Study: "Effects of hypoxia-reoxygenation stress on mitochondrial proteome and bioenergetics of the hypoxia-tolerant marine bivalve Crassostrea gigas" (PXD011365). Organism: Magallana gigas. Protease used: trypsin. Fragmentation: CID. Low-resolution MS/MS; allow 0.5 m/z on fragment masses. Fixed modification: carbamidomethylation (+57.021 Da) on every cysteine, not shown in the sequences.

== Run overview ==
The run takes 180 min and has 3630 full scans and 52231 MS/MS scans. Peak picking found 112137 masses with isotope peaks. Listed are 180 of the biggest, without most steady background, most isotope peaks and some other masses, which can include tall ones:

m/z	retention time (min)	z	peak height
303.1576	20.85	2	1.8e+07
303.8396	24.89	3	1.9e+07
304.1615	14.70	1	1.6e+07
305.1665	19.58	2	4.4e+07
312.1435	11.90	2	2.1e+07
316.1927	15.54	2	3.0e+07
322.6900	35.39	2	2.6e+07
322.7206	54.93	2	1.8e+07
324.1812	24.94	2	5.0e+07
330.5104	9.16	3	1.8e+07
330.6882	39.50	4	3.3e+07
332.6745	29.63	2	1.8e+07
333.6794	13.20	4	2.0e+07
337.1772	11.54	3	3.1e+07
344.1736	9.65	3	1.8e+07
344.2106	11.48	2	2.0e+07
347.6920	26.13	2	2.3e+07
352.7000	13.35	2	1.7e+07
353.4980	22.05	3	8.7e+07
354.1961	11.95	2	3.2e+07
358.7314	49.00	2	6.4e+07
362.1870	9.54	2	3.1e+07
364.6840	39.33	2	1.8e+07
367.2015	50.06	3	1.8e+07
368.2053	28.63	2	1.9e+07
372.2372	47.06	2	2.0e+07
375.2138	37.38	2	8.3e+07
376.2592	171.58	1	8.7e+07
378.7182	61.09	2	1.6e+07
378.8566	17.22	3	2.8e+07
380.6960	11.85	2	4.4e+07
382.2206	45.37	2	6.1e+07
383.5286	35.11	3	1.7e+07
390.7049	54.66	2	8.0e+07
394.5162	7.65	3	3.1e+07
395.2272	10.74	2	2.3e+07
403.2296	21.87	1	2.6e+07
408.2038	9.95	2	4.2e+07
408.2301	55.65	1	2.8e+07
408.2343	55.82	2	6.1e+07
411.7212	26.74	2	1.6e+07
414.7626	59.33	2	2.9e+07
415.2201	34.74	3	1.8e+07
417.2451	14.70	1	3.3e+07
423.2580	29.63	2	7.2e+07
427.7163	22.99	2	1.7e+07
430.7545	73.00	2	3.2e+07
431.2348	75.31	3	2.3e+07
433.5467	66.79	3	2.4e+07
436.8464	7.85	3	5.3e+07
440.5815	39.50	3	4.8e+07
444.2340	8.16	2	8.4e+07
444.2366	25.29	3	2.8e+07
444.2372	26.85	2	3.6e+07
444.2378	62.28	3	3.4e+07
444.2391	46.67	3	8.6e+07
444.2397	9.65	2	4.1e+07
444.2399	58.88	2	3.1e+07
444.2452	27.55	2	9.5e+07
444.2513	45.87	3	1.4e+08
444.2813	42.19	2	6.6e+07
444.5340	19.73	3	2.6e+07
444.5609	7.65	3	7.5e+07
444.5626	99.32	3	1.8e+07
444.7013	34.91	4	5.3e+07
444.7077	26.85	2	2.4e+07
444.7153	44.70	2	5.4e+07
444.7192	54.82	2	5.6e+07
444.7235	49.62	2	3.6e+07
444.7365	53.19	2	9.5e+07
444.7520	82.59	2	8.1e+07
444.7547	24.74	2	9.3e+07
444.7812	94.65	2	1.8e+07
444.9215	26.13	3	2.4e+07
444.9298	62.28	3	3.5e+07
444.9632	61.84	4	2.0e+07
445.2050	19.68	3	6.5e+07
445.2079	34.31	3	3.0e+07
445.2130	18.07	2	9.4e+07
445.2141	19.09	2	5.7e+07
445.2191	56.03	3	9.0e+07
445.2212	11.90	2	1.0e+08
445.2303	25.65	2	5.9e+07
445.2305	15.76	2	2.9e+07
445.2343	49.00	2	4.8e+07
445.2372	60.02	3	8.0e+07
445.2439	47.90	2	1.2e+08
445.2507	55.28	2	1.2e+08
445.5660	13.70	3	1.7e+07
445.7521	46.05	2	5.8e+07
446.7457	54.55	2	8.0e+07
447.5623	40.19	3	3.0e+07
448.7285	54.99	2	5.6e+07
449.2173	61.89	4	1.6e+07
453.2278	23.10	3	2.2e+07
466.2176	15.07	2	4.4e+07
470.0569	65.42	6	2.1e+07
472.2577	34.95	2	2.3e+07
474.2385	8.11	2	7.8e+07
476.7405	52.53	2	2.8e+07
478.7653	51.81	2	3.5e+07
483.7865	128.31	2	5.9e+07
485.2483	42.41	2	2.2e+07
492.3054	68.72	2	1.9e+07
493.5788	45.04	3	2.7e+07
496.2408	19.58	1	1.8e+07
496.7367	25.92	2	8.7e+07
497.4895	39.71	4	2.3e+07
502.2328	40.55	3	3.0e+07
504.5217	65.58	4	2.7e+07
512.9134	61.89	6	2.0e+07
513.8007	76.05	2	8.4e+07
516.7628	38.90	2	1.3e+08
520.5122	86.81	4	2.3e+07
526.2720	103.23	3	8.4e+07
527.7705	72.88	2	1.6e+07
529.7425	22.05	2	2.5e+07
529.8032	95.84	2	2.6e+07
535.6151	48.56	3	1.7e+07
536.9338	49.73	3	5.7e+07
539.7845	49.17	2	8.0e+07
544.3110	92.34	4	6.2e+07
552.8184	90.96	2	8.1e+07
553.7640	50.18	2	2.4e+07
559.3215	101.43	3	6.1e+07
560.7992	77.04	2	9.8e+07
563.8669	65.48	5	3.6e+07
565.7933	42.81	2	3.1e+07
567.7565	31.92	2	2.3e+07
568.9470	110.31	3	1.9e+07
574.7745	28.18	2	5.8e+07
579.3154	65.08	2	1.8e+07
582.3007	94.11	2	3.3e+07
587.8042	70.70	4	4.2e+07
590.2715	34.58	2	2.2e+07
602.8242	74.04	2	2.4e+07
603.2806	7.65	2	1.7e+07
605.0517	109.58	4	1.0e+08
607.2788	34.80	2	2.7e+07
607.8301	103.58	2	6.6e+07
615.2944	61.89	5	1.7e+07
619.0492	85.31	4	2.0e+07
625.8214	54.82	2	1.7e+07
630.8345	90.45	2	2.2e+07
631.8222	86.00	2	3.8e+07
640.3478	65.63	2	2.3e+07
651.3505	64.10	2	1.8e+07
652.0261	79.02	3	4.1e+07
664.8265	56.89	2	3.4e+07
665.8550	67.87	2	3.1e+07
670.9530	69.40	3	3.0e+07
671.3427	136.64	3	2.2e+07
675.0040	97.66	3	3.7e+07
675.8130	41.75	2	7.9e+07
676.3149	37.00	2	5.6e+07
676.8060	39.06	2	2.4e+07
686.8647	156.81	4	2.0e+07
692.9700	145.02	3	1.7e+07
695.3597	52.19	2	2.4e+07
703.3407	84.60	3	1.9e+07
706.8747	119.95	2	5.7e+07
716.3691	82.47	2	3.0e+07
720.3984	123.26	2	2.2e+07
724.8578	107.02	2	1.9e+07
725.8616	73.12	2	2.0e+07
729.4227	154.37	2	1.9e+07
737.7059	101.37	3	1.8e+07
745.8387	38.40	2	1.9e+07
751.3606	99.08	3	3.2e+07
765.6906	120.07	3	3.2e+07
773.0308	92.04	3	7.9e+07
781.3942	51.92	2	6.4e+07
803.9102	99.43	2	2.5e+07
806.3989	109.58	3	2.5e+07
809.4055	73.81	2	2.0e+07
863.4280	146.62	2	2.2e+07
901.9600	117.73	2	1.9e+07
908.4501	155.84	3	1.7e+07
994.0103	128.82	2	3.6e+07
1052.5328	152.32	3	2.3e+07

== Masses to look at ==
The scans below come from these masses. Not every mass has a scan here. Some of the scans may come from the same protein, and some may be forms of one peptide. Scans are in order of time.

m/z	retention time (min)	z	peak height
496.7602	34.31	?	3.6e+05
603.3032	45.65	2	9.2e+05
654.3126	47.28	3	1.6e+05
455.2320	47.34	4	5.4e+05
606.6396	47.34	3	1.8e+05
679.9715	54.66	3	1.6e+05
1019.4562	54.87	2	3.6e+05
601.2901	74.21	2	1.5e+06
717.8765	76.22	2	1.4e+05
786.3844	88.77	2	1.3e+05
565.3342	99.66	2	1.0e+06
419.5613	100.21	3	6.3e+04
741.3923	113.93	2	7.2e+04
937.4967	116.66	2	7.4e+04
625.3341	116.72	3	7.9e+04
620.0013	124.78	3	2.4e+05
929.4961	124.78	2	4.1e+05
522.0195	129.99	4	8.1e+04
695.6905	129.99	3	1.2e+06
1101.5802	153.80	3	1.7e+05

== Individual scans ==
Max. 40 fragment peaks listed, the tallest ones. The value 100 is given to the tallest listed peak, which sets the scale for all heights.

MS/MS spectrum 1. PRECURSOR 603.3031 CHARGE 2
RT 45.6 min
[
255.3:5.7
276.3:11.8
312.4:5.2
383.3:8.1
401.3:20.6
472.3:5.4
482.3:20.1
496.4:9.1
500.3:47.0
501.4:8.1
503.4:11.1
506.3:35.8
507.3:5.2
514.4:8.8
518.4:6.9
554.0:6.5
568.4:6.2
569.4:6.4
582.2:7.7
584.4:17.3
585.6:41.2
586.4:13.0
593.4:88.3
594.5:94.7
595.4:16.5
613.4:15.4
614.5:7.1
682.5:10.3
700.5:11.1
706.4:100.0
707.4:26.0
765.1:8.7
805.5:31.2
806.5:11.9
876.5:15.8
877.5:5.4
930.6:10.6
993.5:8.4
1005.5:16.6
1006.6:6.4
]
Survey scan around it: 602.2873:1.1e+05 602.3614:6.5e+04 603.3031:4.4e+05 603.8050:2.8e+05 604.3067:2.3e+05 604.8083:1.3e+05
Assignments:
276.3,y2
506.3,y4
593.4,y5
706.4,y6
805.5,y7
876.5,y8
1005.5,y9
503.4,y9(2+)
554.0,y10(2+)
401.3,b4
500.3,b5
613.4,b6
700.5,b7
930.6,b9
312.4,b3-H2O
383.3,b4-H2O
482.3,b5-H2O
682.5,b7-H2O
472.3,a5
594.5,precursor-H2O(2+)
501.4,b5 13C
507.3,y4 13C
614.5,b6 13C
707.4,y6 13C
806.5,y7 13C
877.5,y8 13C
1006.6,y9 13C
Candidate peptides:
1. VTEAVLSDDTR: secure
From: Apoptosis-inducing factor 3 (CGI_10006300, K1QFI3, Magallana gigas)

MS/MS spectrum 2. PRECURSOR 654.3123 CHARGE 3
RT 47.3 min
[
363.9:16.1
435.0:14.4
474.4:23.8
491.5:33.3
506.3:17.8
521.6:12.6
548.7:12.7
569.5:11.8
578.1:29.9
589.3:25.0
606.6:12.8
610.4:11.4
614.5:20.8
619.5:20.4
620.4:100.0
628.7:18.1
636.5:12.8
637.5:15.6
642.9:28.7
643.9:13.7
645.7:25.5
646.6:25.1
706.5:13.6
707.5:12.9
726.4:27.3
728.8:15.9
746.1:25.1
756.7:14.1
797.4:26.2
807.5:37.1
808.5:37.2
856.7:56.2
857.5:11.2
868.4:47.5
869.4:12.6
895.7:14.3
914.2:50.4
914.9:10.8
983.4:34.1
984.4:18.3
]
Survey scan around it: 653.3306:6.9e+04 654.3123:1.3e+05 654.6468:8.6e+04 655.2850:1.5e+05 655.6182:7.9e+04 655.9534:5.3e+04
Assignments:
506.3,y4
706.5,y6
807.5,y7
521.6,b10(2+)
578.1,b11(2+)
628.7,b12(2+)
728.8,b14(2+)
619.5,y5 or b12-H2O(2+)
Candidate peptides:
1. KQGPEGSNDQITSLDTDR: probable
From: Serine/threonine-protein phosphatase 6 regulatory subunit 3 (A0A8W8J921, Magallana gigas)

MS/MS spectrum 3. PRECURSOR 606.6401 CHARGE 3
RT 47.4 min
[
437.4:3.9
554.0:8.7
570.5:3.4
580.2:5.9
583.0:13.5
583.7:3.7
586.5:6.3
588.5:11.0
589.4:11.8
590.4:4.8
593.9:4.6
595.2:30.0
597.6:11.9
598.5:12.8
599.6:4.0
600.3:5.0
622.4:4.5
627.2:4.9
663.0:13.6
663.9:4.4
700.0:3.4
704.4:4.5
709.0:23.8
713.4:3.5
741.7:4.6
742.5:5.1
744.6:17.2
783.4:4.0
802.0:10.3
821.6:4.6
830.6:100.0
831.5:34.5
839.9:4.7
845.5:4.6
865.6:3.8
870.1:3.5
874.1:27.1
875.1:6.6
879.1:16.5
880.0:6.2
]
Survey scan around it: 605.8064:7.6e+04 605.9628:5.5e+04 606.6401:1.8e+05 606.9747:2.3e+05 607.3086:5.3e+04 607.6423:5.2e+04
Assignments:
588.5,y5
663.0,y12(2+)
744.6,y13(2+)
802.0,y14(2+)
830.6,y15(2+)
554.0,y15(3+)
874.1,y16(2+)
583.0,y16(3+)
Candidate peptides:
1. ASGDYATIISHNPDTKK: secure
From: Large ribosomal subunit protein uL2 (A0A8W8MPJ5, Magallana gigas)

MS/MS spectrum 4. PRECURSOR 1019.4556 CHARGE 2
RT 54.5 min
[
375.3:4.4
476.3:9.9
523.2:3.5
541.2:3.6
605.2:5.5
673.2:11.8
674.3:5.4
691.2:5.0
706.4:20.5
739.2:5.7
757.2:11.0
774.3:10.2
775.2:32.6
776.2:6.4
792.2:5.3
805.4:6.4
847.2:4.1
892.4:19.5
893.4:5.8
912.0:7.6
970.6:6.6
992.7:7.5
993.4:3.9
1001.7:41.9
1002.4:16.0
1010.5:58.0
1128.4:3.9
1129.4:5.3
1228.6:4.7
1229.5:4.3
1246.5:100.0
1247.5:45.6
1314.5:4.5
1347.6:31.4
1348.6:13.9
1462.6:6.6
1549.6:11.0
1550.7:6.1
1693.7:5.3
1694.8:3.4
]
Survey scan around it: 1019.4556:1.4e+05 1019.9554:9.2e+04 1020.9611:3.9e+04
Assignments:
375.3,y3
476.3,y4
605.2,y5
706.4,y6
805.4,y7
892.4,y8
1246.5,y11
1347.6,y12
1462.6,y13
1549.6,y14
1693.7,y16
847.2,y16(2+)
912.0,y17(2+)
691.2,b7
792.2,b8
1228.6,y11-H2O
673.2,b7-H2O
774.3,b8-H2O
1128.4,b11-H2O
1129.4,b11-NH3
1314.5,b13-H2O
775.2,b8-NH3 or y14(2+)
1010.5,precursor-H2O(2+)
893.4,y8 13C
1247.5,y11 13C
1348.6,y12 13C
1550.7,y14 13C
1694.8,y16 13C
Candidate peptides:
1. QSEGSSDTPQESVTETVEK: secure
From: Apoptosis-inducing factor 3 (CGI_10006300, K1QFI3, Magallana gigas)

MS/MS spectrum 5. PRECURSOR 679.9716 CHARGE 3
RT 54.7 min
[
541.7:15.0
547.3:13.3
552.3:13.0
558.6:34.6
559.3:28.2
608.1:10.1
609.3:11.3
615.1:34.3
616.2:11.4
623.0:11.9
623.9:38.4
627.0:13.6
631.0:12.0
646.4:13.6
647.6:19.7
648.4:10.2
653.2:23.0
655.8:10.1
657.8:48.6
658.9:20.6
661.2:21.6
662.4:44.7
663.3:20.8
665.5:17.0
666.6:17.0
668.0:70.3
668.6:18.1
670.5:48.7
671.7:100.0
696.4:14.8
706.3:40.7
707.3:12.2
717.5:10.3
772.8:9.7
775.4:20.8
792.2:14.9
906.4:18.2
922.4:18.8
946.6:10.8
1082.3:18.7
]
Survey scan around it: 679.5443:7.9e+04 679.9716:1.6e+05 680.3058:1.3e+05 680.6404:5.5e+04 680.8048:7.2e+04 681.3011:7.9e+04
Assignments:
706.3,y6
623.9,y11(2+)
792.2,b8
717.5,b14(2+)
559.3,b6-NH3
657.8,b13-H2O(2+)
775.4,y14(2+) or b8-NH3
946.6,b18(2+) or y18-H2O(2+)
707.3,y6 13C
Candidate peptides:
1. QSEGSSDTPQESVTETVEK: uncertain
From: Apoptosis-inducing factor 3 (CGI_10006300, K1QFI3, Magallana gigas), if the peptide is right

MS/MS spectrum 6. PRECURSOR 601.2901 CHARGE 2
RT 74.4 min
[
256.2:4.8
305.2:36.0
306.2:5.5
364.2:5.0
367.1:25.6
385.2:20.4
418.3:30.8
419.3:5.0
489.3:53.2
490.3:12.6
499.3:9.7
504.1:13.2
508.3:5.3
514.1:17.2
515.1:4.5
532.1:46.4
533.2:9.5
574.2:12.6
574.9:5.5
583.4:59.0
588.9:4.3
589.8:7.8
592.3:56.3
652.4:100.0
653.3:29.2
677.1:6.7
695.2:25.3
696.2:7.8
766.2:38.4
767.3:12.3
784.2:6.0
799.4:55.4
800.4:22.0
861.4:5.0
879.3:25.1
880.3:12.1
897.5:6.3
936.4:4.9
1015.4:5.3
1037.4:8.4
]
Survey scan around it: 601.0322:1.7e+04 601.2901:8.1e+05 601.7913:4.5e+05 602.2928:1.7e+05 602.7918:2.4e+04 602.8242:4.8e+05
Assignments:
305.2,y3
418.3,y4
489.3,y5
652.4,y6
799.4,y7
1015.4,y9
508.3,y9(2+)
784.2,b7
897.5,b8
499.3,y9-H2O(2+)
256.2,b3-H2O
385.2,b4-H2O
532.1,b5-H2O
695.2,b6-H2O
766.2,b7-H2O
879.3,b8-H2O
936.4,b9-H2O
1037.4,b10-H2O
592.3,precursor-H2O(2+)
419.3,y4 13C
490.3,y5 13C
533.2,b5-H2O 13C
653.3,y6 13C
696.2,b6-H2O 13C
767.3,b7-H2O 13C
800.4,y7 13C
880.3,b8-H2O 13C
Candidate peptides:
1. EGSEFYALGTK: secure
From: Apoptosis-inducing factor 3 (CGI_10006300, K1QFI3, Magallana gigas)

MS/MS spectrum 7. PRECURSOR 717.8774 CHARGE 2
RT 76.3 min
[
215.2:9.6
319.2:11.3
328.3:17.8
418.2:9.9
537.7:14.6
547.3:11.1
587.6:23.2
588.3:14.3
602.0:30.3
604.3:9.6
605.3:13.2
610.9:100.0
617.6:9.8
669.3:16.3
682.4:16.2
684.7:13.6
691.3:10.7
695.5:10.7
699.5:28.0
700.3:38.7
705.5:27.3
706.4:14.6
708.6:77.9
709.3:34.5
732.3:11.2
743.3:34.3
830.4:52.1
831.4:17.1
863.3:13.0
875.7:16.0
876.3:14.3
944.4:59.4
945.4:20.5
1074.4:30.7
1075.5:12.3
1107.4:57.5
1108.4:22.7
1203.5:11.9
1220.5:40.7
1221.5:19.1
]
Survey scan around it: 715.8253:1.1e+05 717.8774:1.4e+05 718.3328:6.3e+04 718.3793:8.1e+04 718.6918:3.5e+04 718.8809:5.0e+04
Assignments:
319.2,y3
418.2,y4
547.3,y5
743.3,y7
830.4,y8
944.4,y9
1107.4,y10
1220.5,y11
610.9,y11(2+)
215.2,b2
328.3,b3
605.3,b5
1203.5,y11-NH3 or a11
708.6,precursor-H2O(2+)
831.4,y8 13C
945.4,y9 13C
1108.4,y10 13C
1221.5,y11 13C
Candidate peptides:
1. TILYNSPVEVDGK: secure
From: Serine/threonine-protein phosphatase 6 regulatory subunit 3 (A0A8W8J921, Magallana gigas)

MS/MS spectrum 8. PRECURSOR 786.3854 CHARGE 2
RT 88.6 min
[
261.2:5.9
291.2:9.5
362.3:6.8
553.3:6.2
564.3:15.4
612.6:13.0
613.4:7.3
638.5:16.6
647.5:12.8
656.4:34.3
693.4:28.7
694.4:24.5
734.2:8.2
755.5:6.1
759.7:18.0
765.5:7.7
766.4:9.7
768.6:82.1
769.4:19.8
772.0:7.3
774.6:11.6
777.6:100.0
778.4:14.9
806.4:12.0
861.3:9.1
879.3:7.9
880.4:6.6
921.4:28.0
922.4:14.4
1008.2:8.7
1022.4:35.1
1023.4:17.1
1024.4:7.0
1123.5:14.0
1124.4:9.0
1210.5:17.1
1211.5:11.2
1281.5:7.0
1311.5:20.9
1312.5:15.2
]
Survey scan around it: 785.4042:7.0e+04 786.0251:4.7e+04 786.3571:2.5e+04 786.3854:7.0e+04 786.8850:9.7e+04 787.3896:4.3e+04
Assignments:
291.2,y3
564.3,y5
693.4,y6
806.4,y7
921.4,y8
1022.4,y9
1123.5,y10
1210.5,y11
1311.5,y12
656.4,y12(2+)
261.2,b2
362.3,b3
766.4,b7
879.3,b8
1281.5,b11
553.3,y10-H2O(2+)
647.5,y12-H2O(2+)
777.6,precursor-H2O(2+)
922.4,y8 13C
1023.4,y9 13C
1124.4,y10 13C
1211.5,y11 13C
1312.5,y12 13C
Candidate peptides:
1. FLTSTTDIECIGSK: secure
From: L-ascorbate oxidase (A0A8W8HU16, Magallana gigas)

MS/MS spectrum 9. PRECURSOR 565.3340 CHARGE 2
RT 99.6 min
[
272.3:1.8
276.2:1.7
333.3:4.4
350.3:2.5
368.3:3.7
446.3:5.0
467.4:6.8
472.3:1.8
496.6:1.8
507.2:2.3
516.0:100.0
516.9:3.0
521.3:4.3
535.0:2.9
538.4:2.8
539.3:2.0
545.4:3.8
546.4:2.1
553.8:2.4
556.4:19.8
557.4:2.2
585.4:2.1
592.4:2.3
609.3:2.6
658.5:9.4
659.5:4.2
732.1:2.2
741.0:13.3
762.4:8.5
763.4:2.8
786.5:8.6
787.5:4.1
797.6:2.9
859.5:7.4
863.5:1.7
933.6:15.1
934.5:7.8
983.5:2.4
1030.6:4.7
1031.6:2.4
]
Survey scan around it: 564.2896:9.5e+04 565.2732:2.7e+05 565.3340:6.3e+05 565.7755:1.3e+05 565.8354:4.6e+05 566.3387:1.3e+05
Assignments:
276.2,y2
333.3,y3
446.3,y4
545.4,y5
658.5,y6
786.5,y7
933.6,y8
467.4,y8(2+)
1030.6,y9
516.0,y9(2+)
472.3,b4
585.4,b5
797.6,b7
983.5,b9
556.4,precursor-H2O(2+)
659.5,y6 13C
787.5,y7 13C
934.5,y8 13C
1031.6,y9 13C
Candidate peptides:
1. VPFQLVLGEK: secure
From: Apoptosis-inducing factor 3 (CGI_10006300, K1QFI3, Magallana gigas)

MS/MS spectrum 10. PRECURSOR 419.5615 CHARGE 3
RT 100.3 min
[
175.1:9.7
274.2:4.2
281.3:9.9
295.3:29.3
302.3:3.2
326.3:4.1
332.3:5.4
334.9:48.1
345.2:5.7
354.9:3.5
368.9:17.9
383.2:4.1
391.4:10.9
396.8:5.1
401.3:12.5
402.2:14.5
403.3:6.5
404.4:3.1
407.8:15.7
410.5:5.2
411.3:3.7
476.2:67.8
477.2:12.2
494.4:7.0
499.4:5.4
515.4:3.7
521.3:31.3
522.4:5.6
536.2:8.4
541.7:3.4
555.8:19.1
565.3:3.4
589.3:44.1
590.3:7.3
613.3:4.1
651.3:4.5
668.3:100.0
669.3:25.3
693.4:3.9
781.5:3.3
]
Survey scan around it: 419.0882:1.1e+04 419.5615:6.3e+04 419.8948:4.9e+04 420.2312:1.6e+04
Assignments:
521.3,y4
668.3,y5
334.9,y5(2+)
781.5,y6
391.4,y6(2+)
345.2,b3
476.2,b4
589.3,b5
295.3,b5(2+)
368.9,b6(2+)
499.4,b8(2+)
651.3,y5-NH3
555.8,b9(2+) or y9-H2O(2+)
477.2,b4 13C
522.4,y4 13C
590.3,b5 13C
669.3,y5 13C
Candidate peptides:
1. KSEMIFNFLK: secure
From: Serine/threonine-protein phosphatase 6 regulatory subunit 3 (A0A8W8J921, Magallana gigas)

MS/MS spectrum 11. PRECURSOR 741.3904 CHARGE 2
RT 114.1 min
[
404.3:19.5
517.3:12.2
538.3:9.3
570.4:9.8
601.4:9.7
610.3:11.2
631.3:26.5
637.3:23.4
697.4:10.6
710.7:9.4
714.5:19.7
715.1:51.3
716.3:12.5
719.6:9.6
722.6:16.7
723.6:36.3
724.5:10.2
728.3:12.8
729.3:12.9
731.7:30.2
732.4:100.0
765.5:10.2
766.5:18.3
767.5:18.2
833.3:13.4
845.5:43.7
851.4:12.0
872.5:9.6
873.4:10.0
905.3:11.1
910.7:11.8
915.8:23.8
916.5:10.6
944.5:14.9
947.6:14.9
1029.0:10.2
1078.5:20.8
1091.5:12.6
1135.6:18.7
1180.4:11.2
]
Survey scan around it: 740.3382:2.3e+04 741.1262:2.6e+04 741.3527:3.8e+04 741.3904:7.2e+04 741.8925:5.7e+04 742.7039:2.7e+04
Assignments:
404.3,y4
517.3,y5
631.3,y6
845.5,y8
944.5,y9
1091.5,y10
610.3,y11(2+)
538.3,b4
637.3,b5
851.4,b7
1078.5,b9
1135.6,b10
Candidate peptides:
1. VYQFVLTNLGN[+0.9840]GR: outside chance
2. VYQFVITNLGN[+0.9840]GR: outside chance
3. VYQFVITNIGN[+0.9840]GR: outside chance
From: L-ascorbate oxidase (A0A8W8HU16, Magallana gigas)

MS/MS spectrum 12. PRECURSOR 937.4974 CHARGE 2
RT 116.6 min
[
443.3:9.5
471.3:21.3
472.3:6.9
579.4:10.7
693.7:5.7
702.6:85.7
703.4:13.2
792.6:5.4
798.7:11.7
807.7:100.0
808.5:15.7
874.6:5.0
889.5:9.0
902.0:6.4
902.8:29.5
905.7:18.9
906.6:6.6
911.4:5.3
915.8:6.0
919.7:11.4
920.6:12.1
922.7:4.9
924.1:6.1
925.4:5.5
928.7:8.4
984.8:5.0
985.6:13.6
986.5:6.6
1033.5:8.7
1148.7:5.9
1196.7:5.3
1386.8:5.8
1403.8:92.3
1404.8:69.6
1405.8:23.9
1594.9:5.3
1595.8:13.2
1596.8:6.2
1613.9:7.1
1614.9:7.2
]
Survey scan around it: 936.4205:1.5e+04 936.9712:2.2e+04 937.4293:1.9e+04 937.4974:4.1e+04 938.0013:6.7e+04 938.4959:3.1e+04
Assignments:
579.4,y4
792.6,y6
920.6,y7
1033.5,y8
1148.7,y9
1403.8,y12
702.6,y12(2+)
1613.9,y14
807.7,y14(2+)
471.3,b4
1196.7,b11
1386.8,y12-NH3
1595.8,y14-H2O
798.7,y14-H2O(2+)
443.3,a4
928.7,precursor-H2O(2+)
472.3,b4 13C
1404.8,y12 13C
1614.9,y14 13C
Candidate peptides:
1. M[+15.9949]LPIPGTDLQNVYQLR: secure
From: Apoptosis-inducing factor 3 (CGI_10006300, K1QFI3, Magallana gigas)

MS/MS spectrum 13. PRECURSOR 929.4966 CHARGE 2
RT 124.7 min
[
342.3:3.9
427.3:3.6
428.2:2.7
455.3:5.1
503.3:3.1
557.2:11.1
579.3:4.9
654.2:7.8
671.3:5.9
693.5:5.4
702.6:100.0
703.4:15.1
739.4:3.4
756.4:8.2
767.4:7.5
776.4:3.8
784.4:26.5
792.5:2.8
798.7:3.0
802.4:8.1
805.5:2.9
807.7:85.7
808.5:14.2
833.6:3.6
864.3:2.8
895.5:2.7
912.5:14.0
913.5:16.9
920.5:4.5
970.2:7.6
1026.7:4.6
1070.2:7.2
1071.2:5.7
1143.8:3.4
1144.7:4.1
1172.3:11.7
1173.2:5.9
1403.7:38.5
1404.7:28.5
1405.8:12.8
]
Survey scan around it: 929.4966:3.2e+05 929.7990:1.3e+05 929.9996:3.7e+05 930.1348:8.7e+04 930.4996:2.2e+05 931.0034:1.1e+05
Against scan 12, the neutral mass is about 16.00 Da lighter. The peaks in common include scan 12's y4, y6, y12, y12(2+) and y14(2+). Shifted by that mass: that scan's b4 to 455.3.
Assignments:
579.3,y4
792.5,y6
1403.7,y12
702.6,y12(2+)
807.7,y14(2+)
864.3,y15(2+)
342.3,b3
455.3,b4
427.3,a4
1404.7,y12 13C
Candidate peptides:
1. MLPIPGTDLQNVYQLR: secure
From: Apoptosis-inducing factor 3 (CGI_10006300, K1QFI3, Magallana gigas)

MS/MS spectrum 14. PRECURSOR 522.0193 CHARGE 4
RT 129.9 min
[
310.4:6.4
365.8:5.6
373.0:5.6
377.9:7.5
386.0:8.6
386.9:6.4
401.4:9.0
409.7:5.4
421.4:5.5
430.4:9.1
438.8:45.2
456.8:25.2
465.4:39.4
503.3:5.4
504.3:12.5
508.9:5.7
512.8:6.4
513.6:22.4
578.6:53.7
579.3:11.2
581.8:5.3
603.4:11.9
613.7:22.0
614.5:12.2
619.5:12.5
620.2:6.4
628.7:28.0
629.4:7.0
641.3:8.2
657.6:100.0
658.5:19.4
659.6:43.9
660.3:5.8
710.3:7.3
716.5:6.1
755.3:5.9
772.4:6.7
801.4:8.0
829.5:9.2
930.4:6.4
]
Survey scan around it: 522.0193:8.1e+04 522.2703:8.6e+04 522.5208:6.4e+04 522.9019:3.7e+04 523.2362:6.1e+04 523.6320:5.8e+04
Assignments:
365.8,y6(2+)
801.4,y7
401.4,y7(2+)
578.6,y10(2+)
386.0,y10(3+)
613.7,y11(2+)
409.7,y11(3+)
438.8,y12(3+)
581.8,y16(3+)
619.5,y17(3+)
772.4,b7
430.4,b8(2+)
930.4,b9
641.3,b6-H2O
755.3,b7-NH3
456.8,b9-H2O(2+)
465.4,y8(2+) or b9(2+)
657.6,y12(2+) or y18(3+)
Candidate peptides:
1. DNLNDSISAILQASQDKPR: secure
From: Large ribosomal subunit protein uL1 (A0A8W8MU73, Magallana gigas)

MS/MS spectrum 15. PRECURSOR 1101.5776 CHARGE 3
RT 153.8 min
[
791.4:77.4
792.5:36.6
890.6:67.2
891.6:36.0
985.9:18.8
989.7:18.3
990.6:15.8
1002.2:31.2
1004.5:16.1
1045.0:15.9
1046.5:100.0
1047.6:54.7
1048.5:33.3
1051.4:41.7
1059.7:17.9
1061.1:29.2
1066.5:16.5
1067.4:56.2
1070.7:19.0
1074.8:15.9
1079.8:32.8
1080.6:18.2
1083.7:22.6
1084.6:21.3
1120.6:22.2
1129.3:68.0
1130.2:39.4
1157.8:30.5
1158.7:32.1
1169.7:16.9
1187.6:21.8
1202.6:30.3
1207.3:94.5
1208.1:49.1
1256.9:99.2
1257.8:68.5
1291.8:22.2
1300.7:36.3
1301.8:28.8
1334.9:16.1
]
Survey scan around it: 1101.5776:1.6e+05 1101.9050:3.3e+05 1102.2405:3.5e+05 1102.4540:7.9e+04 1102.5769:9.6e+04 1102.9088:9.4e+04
Assignments:
791.4,y7
890.6,y8
989.7,y9
1046.5,y10
1202.6,y12
1002.2,y19(2+)
1187.6,b11
1300.7,b12
1051.4,b19(2+)
1079.8,b20(2+)
1129.3,b21(2+)
1157.8,b22(2+)
1207.3,b23(2+)
1256.9,b24(2+)
1169.7,b11-H2O
1070.7,b20-H2O(2+)
985.9,b18(2+) or y28-H2O(3+)
891.6,y8 13C
1047.6,y10 13C
1301.8,b12 13C
Candidate peptides:
1. VTEAVLSDDTRLPADLCIMGVGVVPATDFIK: probable
From: Apoptosis-inducing factor 3 (CGI_10006300, K1QFI3, Magallana gigas)

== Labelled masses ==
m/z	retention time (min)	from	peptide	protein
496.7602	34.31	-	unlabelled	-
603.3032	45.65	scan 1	VTEAVLSDDTR	Apoptosis-inducing factor 3 (K1QFI3)
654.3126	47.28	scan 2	KQGPEGSNDQITSLDTDR	Serine/threonine-protein phosphatase 6 regulatory subunit 3 (A0A8W8J921)
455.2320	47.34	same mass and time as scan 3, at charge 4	ASGDYATIISHNPDTKK	Large ribosomal subunit protein uL2 (A0A8W8MPJ5)
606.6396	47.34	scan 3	ASGDYATIISHNPDTKK	Large ribosomal subunit protein uL2 (A0A8W8MPJ5)
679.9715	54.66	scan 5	QSEGSSDTPQESVTETVEK (uncertain)	Apoptosis-inducing factor 3 (K1QFI3), if the peptide is right
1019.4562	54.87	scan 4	QSEGSSDTPQESVTETVEK	Apoptosis-inducing factor 3 (K1QFI3)
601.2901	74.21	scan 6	EGSEFYALGTK	Apoptosis-inducing factor 3 (K1QFI3)
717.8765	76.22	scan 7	TILYNSPVEVDGK	Serine/threonine-protein phosphatase 6 regulatory subunit 3 (A0A8W8J921)
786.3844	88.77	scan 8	FLTSTTDIECIGSK	L-ascorbate oxidase (A0A8W8HU16)
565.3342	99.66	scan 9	VPFQLVLGEK	Apoptosis-inducing factor 3 (K1QFI3)
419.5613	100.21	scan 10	KSEMIFNFLK	Serine/threonine-protein phosphatase 6 regulatory subunit 3 (A0A8W8J921)
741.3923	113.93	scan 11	VYQFVLTNLGN[+0.9840]GR (I or L uncertain)	L-ascorbate oxidase (A0A8W8HU16)
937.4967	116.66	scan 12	M[+15.9949]LPIPGTDLQNVYQLR	Apoptosis-inducing factor 3 (K1QFI3)
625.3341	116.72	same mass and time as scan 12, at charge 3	M[+15.9949]LPIPGTDLQNVYQLR	Apoptosis-inducing factor 3 (K1QFI3)
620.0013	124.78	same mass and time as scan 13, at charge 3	MLPIPGTDLQNVYQLR	Apoptosis-inducing factor 3 (K1QFI3)
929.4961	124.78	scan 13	MLPIPGTDLQNVYQLR	Apoptosis-inducing factor 3 (K1QFI3)
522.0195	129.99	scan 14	DNLNDSISAILQASQDKPR	Large ribosomal subunit protein uL1 (A0A8W8MU73)
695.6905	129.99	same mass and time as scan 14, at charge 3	DNLNDSISAILQASQDKPR	Large ribosomal subunit protein uL1 (A0A8W8MU73)
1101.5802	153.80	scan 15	VTEAVLSDDTRLPADLCIMGVGVVPATDFIK	Apoptosis-inducing factor 3 (K1QFI3)

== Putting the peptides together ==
- Scans 1, 4, 6, 9, 12, 13 and 15: 6 peptides of Apoptosis-inducing factor 3 (CGI_10006300, K1QFI3, Magallana gigas). These scans cover residues 152-170, 390-400, 590-605, 653-662 and 694-724 of its 890 residues. Scan 5 may belong here too.
- Scans 2, 7 and 10: 3 peptides of Serine/threonine-protein phosphatase 6 regulatory subunit 3 (A0A8W8J921, Magallana gigas). These scans cover residues 135-144, 280-297 and 400-412 of its 984 residues.
- Scans 8 and 11: 2 peptides of L-ascorbate oxidase (A0A8W8HU16, Magallana gigas). These scans cover residues 523-535 and 565-578 of its 690 residues.